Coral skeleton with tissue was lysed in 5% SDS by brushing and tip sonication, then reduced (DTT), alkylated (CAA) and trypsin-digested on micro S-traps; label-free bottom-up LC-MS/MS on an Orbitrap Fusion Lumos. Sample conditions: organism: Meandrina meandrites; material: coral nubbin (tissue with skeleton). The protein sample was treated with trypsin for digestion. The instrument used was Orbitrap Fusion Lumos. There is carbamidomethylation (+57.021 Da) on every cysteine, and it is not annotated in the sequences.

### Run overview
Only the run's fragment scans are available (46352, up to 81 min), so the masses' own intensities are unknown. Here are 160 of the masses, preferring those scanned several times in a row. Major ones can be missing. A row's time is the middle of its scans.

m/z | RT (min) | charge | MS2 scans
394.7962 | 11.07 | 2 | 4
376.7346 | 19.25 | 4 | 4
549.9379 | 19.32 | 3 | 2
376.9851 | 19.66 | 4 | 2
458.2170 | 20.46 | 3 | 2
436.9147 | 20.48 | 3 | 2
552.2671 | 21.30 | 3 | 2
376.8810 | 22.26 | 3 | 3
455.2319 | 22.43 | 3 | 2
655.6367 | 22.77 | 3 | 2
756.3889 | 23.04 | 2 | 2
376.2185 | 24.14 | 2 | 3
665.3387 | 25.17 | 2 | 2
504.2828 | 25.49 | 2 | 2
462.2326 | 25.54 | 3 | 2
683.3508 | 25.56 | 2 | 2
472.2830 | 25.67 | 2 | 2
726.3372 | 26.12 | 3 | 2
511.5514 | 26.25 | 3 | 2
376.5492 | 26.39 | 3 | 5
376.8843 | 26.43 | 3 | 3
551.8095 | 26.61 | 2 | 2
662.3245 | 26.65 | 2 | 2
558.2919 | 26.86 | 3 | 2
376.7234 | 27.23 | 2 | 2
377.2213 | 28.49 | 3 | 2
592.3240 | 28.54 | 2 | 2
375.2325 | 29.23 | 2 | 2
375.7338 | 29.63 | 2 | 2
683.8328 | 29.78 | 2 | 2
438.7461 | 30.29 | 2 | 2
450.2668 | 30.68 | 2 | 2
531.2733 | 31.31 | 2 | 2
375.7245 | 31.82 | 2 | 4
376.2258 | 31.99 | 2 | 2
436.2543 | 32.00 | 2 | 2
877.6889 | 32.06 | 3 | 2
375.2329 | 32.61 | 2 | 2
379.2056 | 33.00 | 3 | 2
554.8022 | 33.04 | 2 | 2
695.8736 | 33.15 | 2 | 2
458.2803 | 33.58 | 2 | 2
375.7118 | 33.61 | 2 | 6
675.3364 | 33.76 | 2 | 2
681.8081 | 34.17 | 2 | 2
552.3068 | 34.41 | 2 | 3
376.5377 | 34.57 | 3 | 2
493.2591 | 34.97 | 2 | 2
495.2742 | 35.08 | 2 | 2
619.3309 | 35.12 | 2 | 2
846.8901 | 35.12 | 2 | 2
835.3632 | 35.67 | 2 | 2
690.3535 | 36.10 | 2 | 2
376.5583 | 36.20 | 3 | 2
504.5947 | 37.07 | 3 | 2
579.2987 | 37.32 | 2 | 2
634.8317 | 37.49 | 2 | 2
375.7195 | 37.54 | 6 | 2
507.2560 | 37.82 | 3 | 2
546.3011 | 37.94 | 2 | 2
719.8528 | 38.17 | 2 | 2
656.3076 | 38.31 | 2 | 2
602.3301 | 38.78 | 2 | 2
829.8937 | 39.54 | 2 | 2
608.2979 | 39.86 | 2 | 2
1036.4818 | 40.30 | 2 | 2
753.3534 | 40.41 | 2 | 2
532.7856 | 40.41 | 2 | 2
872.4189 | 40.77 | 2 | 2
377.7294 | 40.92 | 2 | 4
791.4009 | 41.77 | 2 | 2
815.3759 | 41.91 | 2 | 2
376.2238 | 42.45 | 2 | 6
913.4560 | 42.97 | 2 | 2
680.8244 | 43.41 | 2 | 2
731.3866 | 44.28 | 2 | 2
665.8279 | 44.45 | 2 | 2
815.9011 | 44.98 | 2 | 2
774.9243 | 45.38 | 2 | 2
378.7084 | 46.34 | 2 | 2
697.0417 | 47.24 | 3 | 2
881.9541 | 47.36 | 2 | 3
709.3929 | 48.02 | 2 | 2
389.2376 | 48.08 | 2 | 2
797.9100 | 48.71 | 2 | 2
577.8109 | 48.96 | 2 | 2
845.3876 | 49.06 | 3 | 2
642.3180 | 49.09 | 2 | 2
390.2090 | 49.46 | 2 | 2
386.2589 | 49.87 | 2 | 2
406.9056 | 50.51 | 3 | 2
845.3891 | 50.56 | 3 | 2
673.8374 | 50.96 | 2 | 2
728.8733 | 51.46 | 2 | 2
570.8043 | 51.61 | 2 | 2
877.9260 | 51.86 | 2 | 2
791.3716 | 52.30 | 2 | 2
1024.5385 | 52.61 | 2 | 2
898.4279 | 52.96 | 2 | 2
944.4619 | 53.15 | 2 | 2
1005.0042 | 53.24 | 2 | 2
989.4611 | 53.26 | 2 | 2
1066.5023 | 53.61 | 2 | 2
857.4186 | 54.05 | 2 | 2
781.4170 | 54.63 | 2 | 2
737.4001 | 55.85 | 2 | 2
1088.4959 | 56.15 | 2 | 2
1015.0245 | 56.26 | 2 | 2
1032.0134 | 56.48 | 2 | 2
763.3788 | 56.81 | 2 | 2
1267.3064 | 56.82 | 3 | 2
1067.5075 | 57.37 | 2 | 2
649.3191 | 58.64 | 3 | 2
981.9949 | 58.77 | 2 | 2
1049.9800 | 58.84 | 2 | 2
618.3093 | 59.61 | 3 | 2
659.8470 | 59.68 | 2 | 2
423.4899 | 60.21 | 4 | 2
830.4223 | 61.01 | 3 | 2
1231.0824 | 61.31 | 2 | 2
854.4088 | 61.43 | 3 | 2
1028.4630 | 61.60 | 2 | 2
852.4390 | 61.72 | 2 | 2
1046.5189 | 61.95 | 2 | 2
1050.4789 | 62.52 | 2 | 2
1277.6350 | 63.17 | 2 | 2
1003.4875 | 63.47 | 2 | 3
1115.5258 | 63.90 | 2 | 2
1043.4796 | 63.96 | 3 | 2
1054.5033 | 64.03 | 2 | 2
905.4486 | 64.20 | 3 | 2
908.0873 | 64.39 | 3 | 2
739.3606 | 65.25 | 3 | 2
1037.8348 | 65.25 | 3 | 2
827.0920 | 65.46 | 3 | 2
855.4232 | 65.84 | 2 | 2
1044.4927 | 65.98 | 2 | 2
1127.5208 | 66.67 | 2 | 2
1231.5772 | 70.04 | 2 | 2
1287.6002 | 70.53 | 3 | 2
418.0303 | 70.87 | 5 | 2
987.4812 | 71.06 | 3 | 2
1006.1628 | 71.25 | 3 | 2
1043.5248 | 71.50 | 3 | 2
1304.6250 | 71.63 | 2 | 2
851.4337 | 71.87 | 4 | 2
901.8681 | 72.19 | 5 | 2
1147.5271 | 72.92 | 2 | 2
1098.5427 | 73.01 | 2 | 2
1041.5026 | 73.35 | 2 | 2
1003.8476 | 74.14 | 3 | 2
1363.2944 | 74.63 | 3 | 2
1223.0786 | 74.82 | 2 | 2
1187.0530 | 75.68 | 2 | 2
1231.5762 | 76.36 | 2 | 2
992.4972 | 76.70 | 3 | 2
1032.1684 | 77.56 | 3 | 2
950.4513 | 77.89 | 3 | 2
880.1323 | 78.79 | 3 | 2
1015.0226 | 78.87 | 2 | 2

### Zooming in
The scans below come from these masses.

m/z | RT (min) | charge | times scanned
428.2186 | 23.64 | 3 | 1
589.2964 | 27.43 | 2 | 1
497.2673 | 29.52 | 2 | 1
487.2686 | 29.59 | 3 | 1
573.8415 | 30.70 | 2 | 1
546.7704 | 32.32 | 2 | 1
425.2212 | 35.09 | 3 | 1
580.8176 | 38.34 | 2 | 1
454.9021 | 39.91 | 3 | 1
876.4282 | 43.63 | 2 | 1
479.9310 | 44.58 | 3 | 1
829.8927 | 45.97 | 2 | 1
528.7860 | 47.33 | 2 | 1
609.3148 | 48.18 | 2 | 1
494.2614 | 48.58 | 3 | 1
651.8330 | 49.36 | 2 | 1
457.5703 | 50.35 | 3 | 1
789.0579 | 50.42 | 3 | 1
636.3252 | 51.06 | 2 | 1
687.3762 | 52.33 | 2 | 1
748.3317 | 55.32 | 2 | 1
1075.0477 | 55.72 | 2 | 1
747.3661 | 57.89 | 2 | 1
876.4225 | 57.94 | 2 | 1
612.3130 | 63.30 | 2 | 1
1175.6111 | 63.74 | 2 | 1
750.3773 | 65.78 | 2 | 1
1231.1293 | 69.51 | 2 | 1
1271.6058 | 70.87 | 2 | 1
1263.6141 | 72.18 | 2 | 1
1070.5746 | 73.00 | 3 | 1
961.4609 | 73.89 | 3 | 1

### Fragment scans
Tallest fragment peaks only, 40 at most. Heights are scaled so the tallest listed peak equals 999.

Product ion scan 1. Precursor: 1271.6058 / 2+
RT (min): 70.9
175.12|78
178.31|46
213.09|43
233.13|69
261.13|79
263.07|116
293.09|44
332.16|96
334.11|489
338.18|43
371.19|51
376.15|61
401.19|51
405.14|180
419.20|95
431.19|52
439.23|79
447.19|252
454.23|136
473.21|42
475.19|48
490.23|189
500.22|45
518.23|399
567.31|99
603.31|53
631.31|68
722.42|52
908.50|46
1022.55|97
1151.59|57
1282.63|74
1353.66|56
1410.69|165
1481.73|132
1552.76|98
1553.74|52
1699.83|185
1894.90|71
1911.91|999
Fragment matches: 175.12 = y1 | 338.18 = y2 | 439.23 = y3 | 722.42 = y6 | 908.50 = y7 | 1022.55 = y8 | 1151.59 = y9 | 1282.63 = y10 | 1353.66 = y11 | 1410.69 = y12 | 1481.73 = y13 | 1552.76 = y14 | 1699.83 = y15 | 1911.91 = y17 | 334.11 = b3 | 447.19 = b4 | 518.23 = b5 | 631.31 = b6 | 1894.90 = y17-NH3 | 454.23 = b5-CH4SO | 500.22 = b5-H2O | 567.31 = b6-CH4SO | 419.20 = a4 | 490.23 = a5 | 603.31 = a6 | 213.09 = internal PD | 233.13 = internal M[Oxidation]I-CO | 261.13 = internal M[Oxidation]I | 263.07 = internal DM[Oxidation] | 332.16 = internal M[Oxidation]IA | 376.15 = internal DM[Oxidation]I | 431.19 = internal PDFA
Possible peptides:
1. ADM[Oxidation]IAIPDFAAGAMENWGLITYR: 99%

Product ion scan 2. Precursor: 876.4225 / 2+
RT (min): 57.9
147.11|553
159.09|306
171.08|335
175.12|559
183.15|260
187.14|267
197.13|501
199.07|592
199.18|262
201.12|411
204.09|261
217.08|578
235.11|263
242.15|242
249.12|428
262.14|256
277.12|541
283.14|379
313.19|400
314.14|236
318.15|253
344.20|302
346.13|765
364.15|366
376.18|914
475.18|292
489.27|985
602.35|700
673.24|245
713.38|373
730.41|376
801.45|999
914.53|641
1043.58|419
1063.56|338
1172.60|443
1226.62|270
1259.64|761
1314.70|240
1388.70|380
Fragment matches: 147.11 = y1 | 262.14 = y2 | 376.18 = y3 | 489.27 = y4 | 602.35 = y5 | 730.41 = y6 | 801.45 = y7 | 914.53 = y8 | 1043.58 = y9 | 1172.60 = y10 | 1259.64 = y11 | 1388.70 = y12 | 217.08 = b2 | 364.15 = b3 | 713.38 = y6-NH3 | 199.07 = b2-H2O | 346.13 = b3-H2O | 475.18 = b4-H2O | 235.11 = internal SF | 242.15 = internal QI | 249.12 = internal FE-CO | 277.12 = internal FE | 313.19 = internal IAQ
Possible peptides:
1. ESFESEEIAQILNDK: 99%

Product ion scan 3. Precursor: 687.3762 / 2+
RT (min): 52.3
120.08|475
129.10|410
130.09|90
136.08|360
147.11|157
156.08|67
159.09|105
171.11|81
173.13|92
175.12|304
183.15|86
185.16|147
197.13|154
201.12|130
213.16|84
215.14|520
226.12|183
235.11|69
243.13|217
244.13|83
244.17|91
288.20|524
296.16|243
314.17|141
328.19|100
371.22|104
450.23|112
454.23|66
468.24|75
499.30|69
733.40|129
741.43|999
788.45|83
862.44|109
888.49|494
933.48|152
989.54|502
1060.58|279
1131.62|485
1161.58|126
Fragment matches: 175.12 = y1 | 288.20 = y2 | 499.30 = y4 | 733.40 = y6 | 862.44 = y7 | 933.48 = y8 | 1161.58 = y10 | 213.16 = b2 | 328.19 = b3 | 185.16 = a2 | 296.16 = internal LAE-H2O | 314.17 = internal LAE | 136.08 = imm(Y)
Possible peptides:
1. LVDLAEYAPNLR: 99%

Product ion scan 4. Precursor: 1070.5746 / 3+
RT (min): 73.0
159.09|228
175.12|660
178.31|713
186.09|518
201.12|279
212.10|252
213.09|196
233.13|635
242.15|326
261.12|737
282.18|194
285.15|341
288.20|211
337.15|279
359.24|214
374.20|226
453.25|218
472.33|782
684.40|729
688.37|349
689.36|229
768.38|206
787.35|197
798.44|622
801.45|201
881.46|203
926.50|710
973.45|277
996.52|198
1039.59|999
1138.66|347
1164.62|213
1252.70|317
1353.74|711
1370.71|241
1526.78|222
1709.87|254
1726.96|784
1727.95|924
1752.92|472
Fragment matches: 175.12 = y1 | 288.20 = y2 | 359.24 = y3 | 472.33 = y4 | 684.40 = y6 | 798.44 = y7 | 926.50 = y8 | 1039.59 = y9 | 1138.66 = y10 | 1252.70 = y11 | 1353.74 = y12 | 1726.96 = y15 | 186.09 = b2 | 285.15 = b3 | 881.46 = b9-H2O | 201.12 = internal LS | 212.10 = internal NP | 213.09 = internal PD | 233.13 = internal PY-CO | 242.15 = internal LQ | 261.12 = internal PY | 453.25 = internal LQNP | 1727.95 = y15 13C
Possible peptides:
1. GQVLSVSVEEDNIIPYITNVLQNPDLALR: 99%

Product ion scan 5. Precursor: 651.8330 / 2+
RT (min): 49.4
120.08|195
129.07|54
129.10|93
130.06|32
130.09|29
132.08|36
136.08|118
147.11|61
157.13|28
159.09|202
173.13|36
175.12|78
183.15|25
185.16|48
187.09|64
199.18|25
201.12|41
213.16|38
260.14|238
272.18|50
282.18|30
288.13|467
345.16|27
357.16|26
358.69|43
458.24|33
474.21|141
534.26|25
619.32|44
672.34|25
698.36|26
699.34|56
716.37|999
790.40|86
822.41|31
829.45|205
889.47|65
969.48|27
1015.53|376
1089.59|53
Fragment matches: 175.12 = y1 | 619.32 = y6 | 716.37 = y7 | 358.69 = y7(2+) | 829.45 = y8 | 1015.53 = y9 | 288.13 = b2 | 474.21 = b3 | 698.36 = y7-H2O | 699.34 = y7-NH3 | 260.14 = a2 | 159.09 = imm(W)
Possible peptides:
1. TWWLPGTGTQR: 95%

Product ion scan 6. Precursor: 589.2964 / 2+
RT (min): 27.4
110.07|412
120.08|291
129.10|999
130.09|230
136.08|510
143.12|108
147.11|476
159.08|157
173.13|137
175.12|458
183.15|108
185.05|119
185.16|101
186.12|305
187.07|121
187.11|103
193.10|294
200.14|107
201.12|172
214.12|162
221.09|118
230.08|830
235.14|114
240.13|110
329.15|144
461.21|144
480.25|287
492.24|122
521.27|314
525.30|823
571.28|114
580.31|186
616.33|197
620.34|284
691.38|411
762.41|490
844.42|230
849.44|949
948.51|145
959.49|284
Fragment matches: 175.12 = y1 | 521.27 = y5 | 620.34 = y6 | 691.38 = y7 | 762.41 = y8 | 849.44 = y9 | 948.51 = y10 | 230.08 = b2 | 329.15 = b3
Possible peptides:
1. DNVSAAVASSTR: 99%

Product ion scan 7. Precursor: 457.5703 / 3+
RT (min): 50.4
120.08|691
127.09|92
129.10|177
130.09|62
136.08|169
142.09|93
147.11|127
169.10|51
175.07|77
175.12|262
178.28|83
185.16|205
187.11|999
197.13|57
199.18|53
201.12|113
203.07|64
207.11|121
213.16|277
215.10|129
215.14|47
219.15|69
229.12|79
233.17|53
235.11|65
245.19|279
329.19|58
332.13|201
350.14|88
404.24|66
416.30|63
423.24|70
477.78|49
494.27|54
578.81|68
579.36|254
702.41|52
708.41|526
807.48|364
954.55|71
Fragment matches: 175.12 = y1 | 416.30 = y3 | 579.36 = y4 | 807.48 = y6 | 404.24 = y6(2+) | 954.55 = y7 | 477.78 = y7(2+) | 578.81 = y9(2+) | 215.10 = b2 | 187.11 = a2 | 175.07 = internal DS-CO | 201.12 = internal ID-CO | 203.07 = internal DS | 207.11 = internal SF-CO | 229.12 = internal ID | 235.11 = internal SF | 332.13 = internal DSF-H2O | 350.14 = internal DSF | 120.08 = imm(F) | 136.08 = imm(Y)
Possible peptides:
1. DVDSFIDYLKR: 99%

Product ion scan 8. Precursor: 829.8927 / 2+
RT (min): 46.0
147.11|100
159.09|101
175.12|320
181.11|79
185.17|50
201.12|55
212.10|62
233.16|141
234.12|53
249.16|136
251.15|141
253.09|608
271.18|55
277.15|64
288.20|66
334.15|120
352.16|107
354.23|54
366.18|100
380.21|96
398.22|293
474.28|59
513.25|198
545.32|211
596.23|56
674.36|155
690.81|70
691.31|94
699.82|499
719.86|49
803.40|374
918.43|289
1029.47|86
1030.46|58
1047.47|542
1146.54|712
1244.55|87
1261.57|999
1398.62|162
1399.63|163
Fragment matches: 175.12 = y1 | 288.20 = y2 | 474.28 = y3 | 545.32 = y4 | 674.36 = y5 | 803.40 = y6 | 918.43 = y7 | 1047.47 = y8 | 1146.54 = y9 | 1261.57 = y10 | 1398.62 = y11 | 699.82 = y11(2+) | 398.22 = b3 | 513.25 = b4 | 271.18 = y2-NH3 | 1029.47 = y8-H2O | 1030.46 = y8-NH3 | 1244.55 = y10-NH3 | 690.81 = y11-H2O(2+) | 691.31 = y11-NH3(2+) | 380.21 = b3-H2O | 233.16 = a2 | 251.15 = internal LH | 253.09 = internal HD | 352.16 = internal HDV | 366.18 = internal LHD | 159.09 = imm(W) | 1399.63 = y11 13C
Possible peptides:
1. FLHDVEDEEAWIR: 99%

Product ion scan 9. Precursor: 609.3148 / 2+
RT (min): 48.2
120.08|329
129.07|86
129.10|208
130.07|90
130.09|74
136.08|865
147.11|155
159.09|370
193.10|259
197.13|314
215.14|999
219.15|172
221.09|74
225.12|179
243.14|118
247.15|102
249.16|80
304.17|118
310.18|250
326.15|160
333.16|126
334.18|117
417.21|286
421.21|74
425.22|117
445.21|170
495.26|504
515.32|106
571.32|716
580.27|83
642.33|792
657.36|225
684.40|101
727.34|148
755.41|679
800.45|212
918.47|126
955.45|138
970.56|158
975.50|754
Fragment matches: 147.11 = y1 | 310.18 = y2 | 495.26 = y4 | 642.33 = y5 | 755.41 = y6 | 918.47 = y7 | 975.50 = y8 | 243.14 = b2 | 129.10 = y1-H2O | 130.09 = y1-NH3 | 421.21 = y3-NH3 | 225.12 = b2-H2O | 445.21 = b4-H2O | 215.14 = a2 | 193.10 = internal GY-CO | 221.09 = internal GY | 333.16 = internal FGQ | 334.18 = internal IGY | 120.08 = imm(F) | 136.08 = imm(Y)
Possible peptides:
1. EIGYLFGQYK: 99%

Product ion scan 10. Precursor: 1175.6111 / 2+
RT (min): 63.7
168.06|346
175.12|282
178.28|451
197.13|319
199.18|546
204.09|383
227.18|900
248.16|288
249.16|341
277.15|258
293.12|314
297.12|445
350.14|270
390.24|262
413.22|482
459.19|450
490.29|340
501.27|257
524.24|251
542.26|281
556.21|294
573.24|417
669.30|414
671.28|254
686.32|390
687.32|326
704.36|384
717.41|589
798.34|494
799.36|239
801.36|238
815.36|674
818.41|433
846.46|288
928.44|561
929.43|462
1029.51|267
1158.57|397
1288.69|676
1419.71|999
Fragment matches: 248.16 = y2 | 490.29 = y4 | 717.41 = y6 | 846.46 = y7 | 1288.69 = y11 | 1419.71 = y12 | 227.18 = b2 | 390.24 = b3 | 704.36 = b6 | 818.41 = b7 | 501.27 = b4-H2O | 801.36 = b7-NH3 | 1158.57 = b10-NH3 | 199.18 = a2 | 249.16 = internal LY-CO | 277.15 = internal LY | 350.14 = internal YEG | 413.22 = internal GQNI | 459.19 = internal PTME | 573.24 = internal PTMEN
Possible peptides:
1. ILYEGQNIMIPTMENLE[Methyl]VTK: 85%
2. something unlisted: 15%

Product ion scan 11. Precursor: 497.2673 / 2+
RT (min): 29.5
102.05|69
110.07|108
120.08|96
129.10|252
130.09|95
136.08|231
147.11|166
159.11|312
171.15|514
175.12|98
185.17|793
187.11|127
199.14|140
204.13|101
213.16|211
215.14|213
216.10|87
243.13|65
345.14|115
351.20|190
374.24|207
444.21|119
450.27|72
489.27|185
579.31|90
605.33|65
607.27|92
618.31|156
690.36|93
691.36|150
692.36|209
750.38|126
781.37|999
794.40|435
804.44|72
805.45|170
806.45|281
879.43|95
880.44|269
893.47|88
Fragment matches: 147.11 = y1 | 374.24 = y4 | 489.27 = y5 | 618.31 = y6 | 781.37 = y7 | 880.44 = y8 | 213.16 = b2 | 129.10 = y1-H2O | 130.09 = y1-NH3 | 185.17 = a2 | 102.05 = imm(E) | 136.08 = imm(Y)
Possible peptides:
1. IVYEDGGIK: 99%

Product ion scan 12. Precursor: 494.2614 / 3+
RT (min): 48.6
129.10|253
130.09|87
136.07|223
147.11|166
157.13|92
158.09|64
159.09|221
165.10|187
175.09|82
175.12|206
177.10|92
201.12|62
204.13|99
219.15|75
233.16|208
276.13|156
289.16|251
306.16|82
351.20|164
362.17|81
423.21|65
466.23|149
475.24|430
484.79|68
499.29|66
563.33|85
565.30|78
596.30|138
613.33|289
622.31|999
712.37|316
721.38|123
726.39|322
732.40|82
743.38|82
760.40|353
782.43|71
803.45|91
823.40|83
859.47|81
Fragment matches: 175.12 = y1 | 289.16 = y3 | 475.24 = y4 | 622.31 = y5 | 721.38 = y6 | 499.29 = b5 | 613.33 = b6 | 760.40 = b7 | 859.47 = b8 | 158.09 = y1-NH3 | 596.30 = b6-NH3 | 743.38 = b7-NH3 | 732.40 = a7 | 159.09 = imm(W)
Possible peptides:
1. KLGAENFVFWGGR: 99%

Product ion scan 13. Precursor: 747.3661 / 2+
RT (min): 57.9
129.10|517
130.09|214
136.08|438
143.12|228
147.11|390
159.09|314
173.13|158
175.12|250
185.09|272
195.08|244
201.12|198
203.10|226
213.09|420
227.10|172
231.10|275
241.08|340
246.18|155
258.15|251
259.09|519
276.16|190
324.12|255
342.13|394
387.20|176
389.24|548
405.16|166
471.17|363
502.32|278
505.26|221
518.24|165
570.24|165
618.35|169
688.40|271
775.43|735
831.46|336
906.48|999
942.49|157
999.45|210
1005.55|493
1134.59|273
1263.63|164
Fragment matches: 147.11 = y1 | 276.16 = y2 | 389.24 = y3 | 502.32 = y4 | 688.40 = y5 | 775.43 = y6 | 906.48 = y7 | 1005.55 = y8 | 1134.59 = y9 | 1263.63 = y10 | 231.10 = b2 | 129.10 = y1-H2O | 130.09 = y1-NH3 | 258.15 = y2-H2O | 213.09 = b2-H2O | 342.13 = b3-H2O | 471.17 = b4-H2O | 570.24 = b5-H2O | 203.10 = a2 | 241.08 = internal EE-H2O | 259.09 = internal EE | 387.20 = internal SWI | 405.16 = internal MSW | 518.24 = internal MSWI | 159.09 = imm(W)
Possible peptides:
1. ETEEVMSWILEK: 99%

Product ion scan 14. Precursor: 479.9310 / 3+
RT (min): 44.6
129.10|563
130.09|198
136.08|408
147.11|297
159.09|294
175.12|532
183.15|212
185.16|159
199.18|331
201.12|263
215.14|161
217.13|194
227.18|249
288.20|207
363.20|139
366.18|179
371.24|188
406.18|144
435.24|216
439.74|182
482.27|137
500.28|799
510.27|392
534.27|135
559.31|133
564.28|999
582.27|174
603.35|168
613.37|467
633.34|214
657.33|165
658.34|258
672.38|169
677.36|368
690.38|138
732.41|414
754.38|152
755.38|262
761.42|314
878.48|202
Fragment matches: 175.12 = y1 | 288.20 = y2 | 435.24 = y3 | 564.28 = y4 | 677.36 = y5 | 603.35 = b5 | 690.38 = b6 | 761.42 = b7 | 371.24 = y3-CH4SO | 500.28 = y4-CH4SO | 613.37 = y5-CH4SO | 672.38 = b6-H2O
Possible peptides:
1. KVFIDSAIEM[Oxidation]LR: 99%

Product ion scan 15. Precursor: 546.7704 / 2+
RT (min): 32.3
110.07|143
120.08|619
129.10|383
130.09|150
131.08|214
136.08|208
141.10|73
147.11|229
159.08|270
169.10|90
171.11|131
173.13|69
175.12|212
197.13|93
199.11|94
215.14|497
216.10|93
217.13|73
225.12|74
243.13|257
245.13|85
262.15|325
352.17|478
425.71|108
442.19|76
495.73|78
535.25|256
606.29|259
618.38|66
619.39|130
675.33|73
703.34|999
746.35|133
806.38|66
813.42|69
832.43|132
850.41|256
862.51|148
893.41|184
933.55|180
Fragment matches: 175.12 = y1 | 262.15 = y2 | 535.25 = y5 | 606.29 = y6 | 703.34 = y7 | 352.17 = y7(2+) | 850.41 = y8 | 425.71 = y8(2+) | 243.13 = b2 | 245.13 = y2-NH3 | 225.12 = b2-H2O | 215.14 = a2 | 131.08 = internal GT-CO | 141.10 = internal PA-CO | 159.08 = internal GT | 169.10 = internal PA | 442.19 = internal PAGTD | 120.08 = imm(F)
Possible peptides:
1. EIFPAGTDSR: 99%

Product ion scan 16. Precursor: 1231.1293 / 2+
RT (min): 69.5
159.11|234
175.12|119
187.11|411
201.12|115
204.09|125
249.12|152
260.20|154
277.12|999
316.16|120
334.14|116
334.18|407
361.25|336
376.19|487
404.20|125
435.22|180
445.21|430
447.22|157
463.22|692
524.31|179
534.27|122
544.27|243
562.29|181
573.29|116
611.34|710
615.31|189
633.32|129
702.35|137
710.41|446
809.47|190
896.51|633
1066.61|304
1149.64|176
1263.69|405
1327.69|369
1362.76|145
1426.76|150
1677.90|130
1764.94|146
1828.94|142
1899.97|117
Fragment matches: none
Possible peptides: unidentified

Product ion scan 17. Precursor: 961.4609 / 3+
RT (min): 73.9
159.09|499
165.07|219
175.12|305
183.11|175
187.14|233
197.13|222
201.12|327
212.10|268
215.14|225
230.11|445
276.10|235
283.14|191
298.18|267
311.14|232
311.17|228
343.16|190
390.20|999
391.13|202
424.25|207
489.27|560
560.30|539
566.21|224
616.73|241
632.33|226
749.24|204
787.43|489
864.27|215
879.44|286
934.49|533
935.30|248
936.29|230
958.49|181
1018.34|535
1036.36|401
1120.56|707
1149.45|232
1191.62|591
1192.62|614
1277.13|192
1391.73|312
Fragment matches: 390.20 = y4 | 489.27 = y5 | 560.30 = y6 | 787.43 = y8 | 934.49 = y9 | 1120.56 = y10 | 1191.62 = y11 | 1391.73 = y13 | 276.10 = b2 | 391.13 = b3 | 749.24 = b6 | 864.27 = b7 | 935.30 = b8 | 1036.36 = b9 | 1149.45 = b10 | 212.10 = b2-CH4SO | 1018.34 = b9-H2O | 183.11 = internal LS-H2O | 187.14 = internal TL-CO | 197.13 = internal TL-H2O | 201.12 = internal LS | 215.14 = internal TL | 230.11 = internal TQ | 343.16 = internal VGGE | 159.09 = imm(W) | 1192.62 = y11 13C
Possible peptides:
1. M[Oxidation]QDQDDDATLTQLSLAWFNLAVGGEK: 99%

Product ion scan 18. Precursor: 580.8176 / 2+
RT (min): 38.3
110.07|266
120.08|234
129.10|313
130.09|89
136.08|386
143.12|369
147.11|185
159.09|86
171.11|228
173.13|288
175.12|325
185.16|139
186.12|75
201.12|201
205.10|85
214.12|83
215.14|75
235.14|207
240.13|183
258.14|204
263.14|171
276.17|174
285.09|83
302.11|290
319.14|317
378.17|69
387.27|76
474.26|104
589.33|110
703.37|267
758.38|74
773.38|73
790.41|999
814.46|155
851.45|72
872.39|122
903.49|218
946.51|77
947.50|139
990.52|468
Fragment matches: 175.12 = y1 | 387.27 = y3 | 589.33 = y5 | 703.37 = y6 | 790.41 = y7 | 903.49 = y8 | 990.52 = y9 | 171.11 = b2 | 258.14 = b3 | 773.38 = y7-NH3 | 240.13 = b3-H2O | 143.12 = a2 | 173.13 = internal LS-CO | 201.12 = internal LS
Possible peptides:
1. GLSLSNSDVIR: 99%

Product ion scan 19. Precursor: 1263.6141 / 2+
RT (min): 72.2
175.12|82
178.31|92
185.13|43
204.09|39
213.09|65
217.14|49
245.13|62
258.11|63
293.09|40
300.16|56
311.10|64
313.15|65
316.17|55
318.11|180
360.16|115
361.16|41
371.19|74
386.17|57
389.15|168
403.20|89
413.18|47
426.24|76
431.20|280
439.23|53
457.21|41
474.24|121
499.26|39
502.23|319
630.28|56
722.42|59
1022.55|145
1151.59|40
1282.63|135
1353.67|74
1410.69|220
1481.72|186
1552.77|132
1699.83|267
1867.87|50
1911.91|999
Relative to scan 1, this peptide measures about 15.98 Da lighter. Recurring here: scan 1's y9, y10, y11, y12, y13, y14, y15 and y17. Shifted by that mass: scan 1's b4 to 431.20.
Fragment matches: 175.12 = y1 | 439.23 = y3 | 722.42 = y6 | 1022.55 = y8 | 1151.59 = y9 | 1282.63 = y10 | 1353.67 = y11 | 1410.69 = y12 | 1481.72 = y13 | 1552.77 = y14 | 1699.83 = y15 | 1911.91 = y17 | 318.11 = b3 | 431.20 = b4 | 502.23 = b5 | 413.18 = b4-H2O | 403.20 = a4 | 474.24 = a5 | 185.13 = internal IA | 213.09 = internal PD | 316.17 = internal MIA | 360.16 = internal PDF | 389.15 = internal GAME
Possible peptides:
1. ADMIAIPDFAAGAMENWGLITYR: 99%

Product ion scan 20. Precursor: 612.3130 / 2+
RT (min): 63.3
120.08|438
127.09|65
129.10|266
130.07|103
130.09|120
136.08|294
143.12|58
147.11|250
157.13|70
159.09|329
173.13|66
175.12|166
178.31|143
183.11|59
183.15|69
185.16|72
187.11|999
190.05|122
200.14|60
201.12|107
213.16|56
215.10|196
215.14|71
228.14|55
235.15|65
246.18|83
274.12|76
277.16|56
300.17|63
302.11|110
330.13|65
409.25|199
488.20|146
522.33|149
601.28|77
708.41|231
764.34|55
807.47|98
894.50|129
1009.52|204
Fragment matches: 147.11 = y1 | 246.18 = y2 | 409.25 = y3 | 522.33 = y4 | 708.41 = y5 | 894.50 = y6 | 1009.52 = y7 | 215.10 = b2 | 330.13 = b3 | 129.10 = y1-H2O | 130.09 = y1-NH3 | 187.11 = a2 | 274.12 = internal DW-CO | 277.16 = internal LY | 300.17 = internal WL | 302.11 = internal DW | 601.28 = internal DWWL | 136.08 = imm(Y) | 159.09 = imm(W)
Possible peptides:
1. DVDWWLYVK: 90%

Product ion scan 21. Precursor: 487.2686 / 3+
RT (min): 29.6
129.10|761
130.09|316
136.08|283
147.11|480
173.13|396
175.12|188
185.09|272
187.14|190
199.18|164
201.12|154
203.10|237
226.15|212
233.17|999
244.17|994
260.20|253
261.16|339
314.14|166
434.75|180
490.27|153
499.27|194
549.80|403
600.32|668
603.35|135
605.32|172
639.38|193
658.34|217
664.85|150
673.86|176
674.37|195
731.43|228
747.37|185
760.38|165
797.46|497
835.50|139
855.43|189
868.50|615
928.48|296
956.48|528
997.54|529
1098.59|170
Fragment matches: 147.11 = y1 | 244.17 = y2 | 797.46 = y8 | 868.50 = y9 | 434.75 = y9(2+) | 997.54 = y10 | 499.27 = y10(2+) | 1098.59 = y11 | 549.80 = y11(2+) | 600.32 = y12(2+) | 673.86 = y13(2+) | 261.16 = b2 | 129.10 = y1-H2O | 130.09 = y1-NH3 | 226.15 = y2-H2O | 664.85 = y13-H2O(2+) | 233.17 = a2 | 185.09 = internal TT-H2O | 203.10 = internal TT
Possible peptides:
1. LFTTEAGSRPGVPK: 99%

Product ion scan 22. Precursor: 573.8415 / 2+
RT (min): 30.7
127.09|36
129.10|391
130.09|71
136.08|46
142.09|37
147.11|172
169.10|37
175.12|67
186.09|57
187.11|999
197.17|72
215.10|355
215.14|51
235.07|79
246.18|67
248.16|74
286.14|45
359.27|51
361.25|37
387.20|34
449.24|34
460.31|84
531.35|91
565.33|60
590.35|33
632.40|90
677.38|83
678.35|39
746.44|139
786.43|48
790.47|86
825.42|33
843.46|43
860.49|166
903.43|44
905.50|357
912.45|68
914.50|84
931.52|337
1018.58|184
Fragment matches: 147.11 = y1 | 248.16 = y2 | 361.25 = y3 | 590.35 = y5 | 677.38 = y6 | 790.47 = y7 | 905.50 = y8 | 1018.58 = y9 | 786.43 = b7 | 129.10 = y1-H2O | 130.09 = y1-NH3 | 565.33 = p-NH3(2+)
Possible peptides:
1. KIDLSTQLTK: 99%

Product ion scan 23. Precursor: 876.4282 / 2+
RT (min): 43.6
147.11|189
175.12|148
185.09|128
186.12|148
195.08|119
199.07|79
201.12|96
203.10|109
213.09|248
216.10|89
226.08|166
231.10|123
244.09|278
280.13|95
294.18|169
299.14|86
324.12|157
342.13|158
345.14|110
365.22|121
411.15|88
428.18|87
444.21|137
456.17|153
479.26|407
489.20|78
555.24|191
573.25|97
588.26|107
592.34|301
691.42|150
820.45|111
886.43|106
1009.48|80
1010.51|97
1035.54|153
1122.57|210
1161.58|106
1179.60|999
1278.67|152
Fragment matches: 147.11 = y1 | 294.18 = y2 | 365.22 = y3 | 479.26 = y4 | 592.34 = y5 | 691.42 = y6 | 820.45 = y7 | 1035.54 = y9 | 1122.57 = y10 | 1179.60 = y11 | 1278.67 = y12 | 231.10 = b2 | 573.25 = b5 | 1161.58 = y11-H2O | 213.09 = b2-H2O | 342.13 = b3-H2O | 456.17 = b4-H2O | 555.24 = b5-H2O | 203.10 = a2 | 216.10 = internal SQ | 226.08 = internal EN-H2O | 244.09 = internal EN | 345.14 = internal TEN | 444.21 = internal TENV
Possible peptides:
1. ETENVGSSQEVINAFK: 99%

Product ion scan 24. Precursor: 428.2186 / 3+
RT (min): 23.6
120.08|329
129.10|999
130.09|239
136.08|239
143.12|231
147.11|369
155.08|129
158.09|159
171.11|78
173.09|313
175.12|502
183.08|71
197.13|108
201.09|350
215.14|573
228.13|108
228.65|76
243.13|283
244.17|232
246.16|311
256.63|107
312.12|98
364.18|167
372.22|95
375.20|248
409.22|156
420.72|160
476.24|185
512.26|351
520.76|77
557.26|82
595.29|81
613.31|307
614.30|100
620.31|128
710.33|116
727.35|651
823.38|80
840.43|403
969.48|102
Fragment matches: 175.12 = y1 | 246.16 = y2 | 375.20 = y3 | 512.26 = y4 | 256.63 = y4(2+) | 613.31 = y5 | 727.35 = y6 | 364.18 = y6(2+) | 840.43 = y7 | 420.72 = y7(2+) | 969.48 = y8 | 520.76 = y9(2+) | 243.13 = b2 | 158.09 = y1-NH3 | 595.29 = y5-H2O | 710.33 = y6-NH3 | 476.24 = y8-H2O(2+) | 215.14 = a2 | 173.09 = internal EA-CO | 183.08 = internal EA-H2O | 201.09 = internal EA | 228.13 = internal LN
Possible peptides:
1. LEAELNTHEAR: 99%

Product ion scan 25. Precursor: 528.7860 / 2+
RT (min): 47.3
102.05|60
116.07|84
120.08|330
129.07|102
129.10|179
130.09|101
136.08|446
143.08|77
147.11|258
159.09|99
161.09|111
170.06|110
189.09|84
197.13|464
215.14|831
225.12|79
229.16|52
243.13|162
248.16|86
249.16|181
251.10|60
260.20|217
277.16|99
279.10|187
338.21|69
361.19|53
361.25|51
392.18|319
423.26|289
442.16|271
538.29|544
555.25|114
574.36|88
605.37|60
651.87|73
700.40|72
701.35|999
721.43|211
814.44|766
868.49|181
Fragment matches: none
Possible peptides: unassigned

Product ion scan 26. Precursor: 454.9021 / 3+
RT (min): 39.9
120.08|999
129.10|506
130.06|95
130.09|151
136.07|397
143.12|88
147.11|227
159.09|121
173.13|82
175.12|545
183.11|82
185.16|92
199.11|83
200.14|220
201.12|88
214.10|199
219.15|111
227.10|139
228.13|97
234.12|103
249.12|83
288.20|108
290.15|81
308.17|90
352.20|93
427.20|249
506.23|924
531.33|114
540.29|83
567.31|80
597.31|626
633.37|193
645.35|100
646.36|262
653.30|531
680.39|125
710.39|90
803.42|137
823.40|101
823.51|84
Fragment matches: 175.12 = y1 | 290.15 = y2 | 427.20 = y3 | 214.10 = y3(2+) | 540.29 = y4 | 597.31 = y5 | 710.39 = y6 | 506.23 = b4 | 653.30 = b5 | 823.40 = b7 | 308.17 = internal GLH | 120.08 = imm(F)
Possible peptides:
1. RFSDFLGLHDR: 99%

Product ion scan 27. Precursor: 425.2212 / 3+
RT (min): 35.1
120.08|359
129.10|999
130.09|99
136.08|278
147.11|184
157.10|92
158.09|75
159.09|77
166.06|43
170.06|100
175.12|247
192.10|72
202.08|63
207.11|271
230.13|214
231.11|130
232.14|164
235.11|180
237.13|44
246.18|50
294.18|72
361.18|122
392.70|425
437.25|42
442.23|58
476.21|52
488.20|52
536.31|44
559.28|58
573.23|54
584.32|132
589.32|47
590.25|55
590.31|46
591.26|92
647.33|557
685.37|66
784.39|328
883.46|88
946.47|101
Fragment matches: 175.12 = y1 | 232.14 = y2 | 590.31 = y5 | 647.33 = y6 | 784.39 = y7 | 392.70 = y7(2+) | 883.46 = y8 | 442.23 = y8(2+) | 559.28 = y10(2+) | 157.10 = b2 | 158.09 = y1-NH3 | 129.10 = a2 | 207.11 = internal SF-CO | 235.11 = internal SF | 120.08 = imm(F)
Possible peptides:
1. GVSFVHGNMLGR: 99%

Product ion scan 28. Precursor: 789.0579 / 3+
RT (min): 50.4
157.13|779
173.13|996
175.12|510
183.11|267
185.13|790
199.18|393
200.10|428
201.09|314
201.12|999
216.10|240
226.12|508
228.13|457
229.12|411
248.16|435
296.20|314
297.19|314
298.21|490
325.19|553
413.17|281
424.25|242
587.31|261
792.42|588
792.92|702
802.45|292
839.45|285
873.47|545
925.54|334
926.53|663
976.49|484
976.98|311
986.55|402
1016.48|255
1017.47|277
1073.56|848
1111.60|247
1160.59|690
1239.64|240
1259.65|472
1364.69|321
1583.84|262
Fragment matches: 248.16 = y2 | 839.45 = y7 | 1073.56 = y9 | 1160.59 = y10 | 1259.65 = y11 | 1583.84 = y15 | 792.42 = y15(2+) | 229.12 = b2 | 201.12 = a2 | 226.12 = internal PGA | 228.13 = internal GAV | 325.19 = internal PGAV | 424.25 = internal PGAVV | 792.92 = y15(2+) 13C
Possible peptides:
1. LDGNSM[Oxidation]FPGAVVSPHYDSLLTK isolated at M+1: 85%
2. something unlisted: 15%

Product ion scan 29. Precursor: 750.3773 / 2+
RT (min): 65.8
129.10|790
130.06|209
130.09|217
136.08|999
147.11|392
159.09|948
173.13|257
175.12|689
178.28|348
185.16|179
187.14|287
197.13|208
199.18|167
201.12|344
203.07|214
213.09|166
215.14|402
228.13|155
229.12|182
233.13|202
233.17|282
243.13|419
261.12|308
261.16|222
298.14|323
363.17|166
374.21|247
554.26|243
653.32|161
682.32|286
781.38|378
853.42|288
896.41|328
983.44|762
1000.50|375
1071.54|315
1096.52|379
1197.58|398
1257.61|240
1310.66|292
Fragment matches: 147.11 = y1 | 653.32 = y5 | 853.42 = y7 | 1000.50 = y8 | 1071.54 = y9 | 1257.61 = y10 | 243.13 = b2 | 129.10 = y1-H2O | 130.09 = y1-NH3 | 215.14 = a2 | 136.08 = imm(Y) | 159.09 = imm(W)
Possible peptides:
1. LEWAFSLYDLDK: 99%

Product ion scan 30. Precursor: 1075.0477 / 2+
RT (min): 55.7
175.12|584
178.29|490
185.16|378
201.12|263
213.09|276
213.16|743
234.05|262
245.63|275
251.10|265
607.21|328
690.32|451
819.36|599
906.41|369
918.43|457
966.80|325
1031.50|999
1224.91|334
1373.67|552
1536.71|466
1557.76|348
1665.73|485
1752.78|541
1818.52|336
Fragment matches: 175.12 = y1 | 690.32 = y6 | 819.36 = y7 | 918.43 = y8 | 1031.50 = y9 | 1373.67 = y12 | 1536.71 = y13 | 1752.78 = y15 | 213.16 = b2 | 185.16 = a2 | 201.12 = internal LS
Possible peptides:
1. LVALSEYDQVLVESANENR: 99%

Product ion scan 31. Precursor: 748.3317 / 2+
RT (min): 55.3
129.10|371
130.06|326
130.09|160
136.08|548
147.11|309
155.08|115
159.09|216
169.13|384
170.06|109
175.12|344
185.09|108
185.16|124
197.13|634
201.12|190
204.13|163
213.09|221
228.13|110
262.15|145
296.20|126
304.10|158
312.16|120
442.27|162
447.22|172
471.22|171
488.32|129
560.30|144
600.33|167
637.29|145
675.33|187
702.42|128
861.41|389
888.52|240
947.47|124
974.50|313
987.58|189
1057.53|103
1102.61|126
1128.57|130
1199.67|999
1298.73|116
Fragment matches: 147.11 = y1 | 204.13 = y2 | 447.22 = y4 | 560.30 = y5 | 675.33 = y6 | 861.41 = y7 | 974.50 = y8 | 304.10 = b3 | 129.10 = y1-H2O | 130.09 = y1-NH3 | 1057.53 = y9-CH4SO | 1128.57 = y10-CH4SO | 159.09 = imm(W)
Possible peptides:
1. DGMAM[Oxidation]LWDLNEGK: 98%

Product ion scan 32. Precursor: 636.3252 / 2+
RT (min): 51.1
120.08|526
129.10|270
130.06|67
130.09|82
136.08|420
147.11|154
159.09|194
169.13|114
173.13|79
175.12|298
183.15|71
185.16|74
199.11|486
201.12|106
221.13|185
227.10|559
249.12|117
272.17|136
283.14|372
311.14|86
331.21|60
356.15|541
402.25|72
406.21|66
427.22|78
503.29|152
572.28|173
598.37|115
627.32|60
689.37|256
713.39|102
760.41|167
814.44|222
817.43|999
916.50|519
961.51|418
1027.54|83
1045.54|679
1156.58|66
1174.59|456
Fragment matches: 175.12 = y1 | 272.17 = y2 | 598.37 = y5 | 713.39 = y6 | 814.44 = y7 | 961.51 = y8 | 311.14 = b2 | 283.14 = a2 | 627.32 = p-H2O(2+) | 120.08 = imm(F) | 136.08 = imm(Y)
Possible peptides:
1. FYFTDNVIPR: 99%

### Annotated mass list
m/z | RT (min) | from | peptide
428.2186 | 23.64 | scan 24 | LEAELNTHEAR
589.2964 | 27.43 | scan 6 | DNVSAAVASSTR
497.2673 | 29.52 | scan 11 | IVYEDGGIK
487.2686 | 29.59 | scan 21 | LFTTEAGSRPGVPK
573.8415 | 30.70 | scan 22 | KIDLSTQLTK
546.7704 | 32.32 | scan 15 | EIFPAGTDSR
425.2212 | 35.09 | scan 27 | GVSFVHGNMLGR
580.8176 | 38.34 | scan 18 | GLSLSNSDVIR
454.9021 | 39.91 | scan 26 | RFSDFLGLHDR
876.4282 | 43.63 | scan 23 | ETENVGSSQEVINAFK
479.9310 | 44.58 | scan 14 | KVFIDSAIEM[Oxidation]LR
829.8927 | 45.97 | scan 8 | FLHDVEDEEAWIR
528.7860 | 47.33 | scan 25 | unlabelled
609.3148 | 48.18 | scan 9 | EIGYLFGQYK
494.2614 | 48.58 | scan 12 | KLGAENFVFWGGR
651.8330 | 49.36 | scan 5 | TWWLPGTGTQR
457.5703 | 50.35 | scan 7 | DVDSFIDYLKR
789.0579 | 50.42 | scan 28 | LDGNSM[Oxidation]FPGAVVSPHYDSLLTK isolated at M+1
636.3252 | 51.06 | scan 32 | FYFTDNVIPR
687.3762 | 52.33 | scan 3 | LVDLAEYAPNLR
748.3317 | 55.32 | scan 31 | DGMAM[Oxidation]LWDLNEGK
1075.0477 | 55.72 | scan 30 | LVALSEYDQVLVESANENR
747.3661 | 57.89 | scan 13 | ETEEVMSWILEK
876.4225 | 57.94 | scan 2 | ESFESEEIAQILNDK
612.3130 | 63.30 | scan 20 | DVDWWLYVK
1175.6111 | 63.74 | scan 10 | ILYEGQNIMIPTMENLE[Methyl]VTK
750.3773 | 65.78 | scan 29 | LEWAFSLYDLDK
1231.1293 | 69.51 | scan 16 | unlabelled
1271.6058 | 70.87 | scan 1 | ADM[Oxidation]IAIPDFAAGAMENWGLITYR
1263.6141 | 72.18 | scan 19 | ADMIAIPDFAAGAMENWGLITYR
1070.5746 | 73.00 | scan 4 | GQVLSVSVEEDNIIPYITNVLQNPDLALR
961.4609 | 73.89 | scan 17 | M[Oxidation]QDQDDDATLTQLSLAWFNLAVGGEK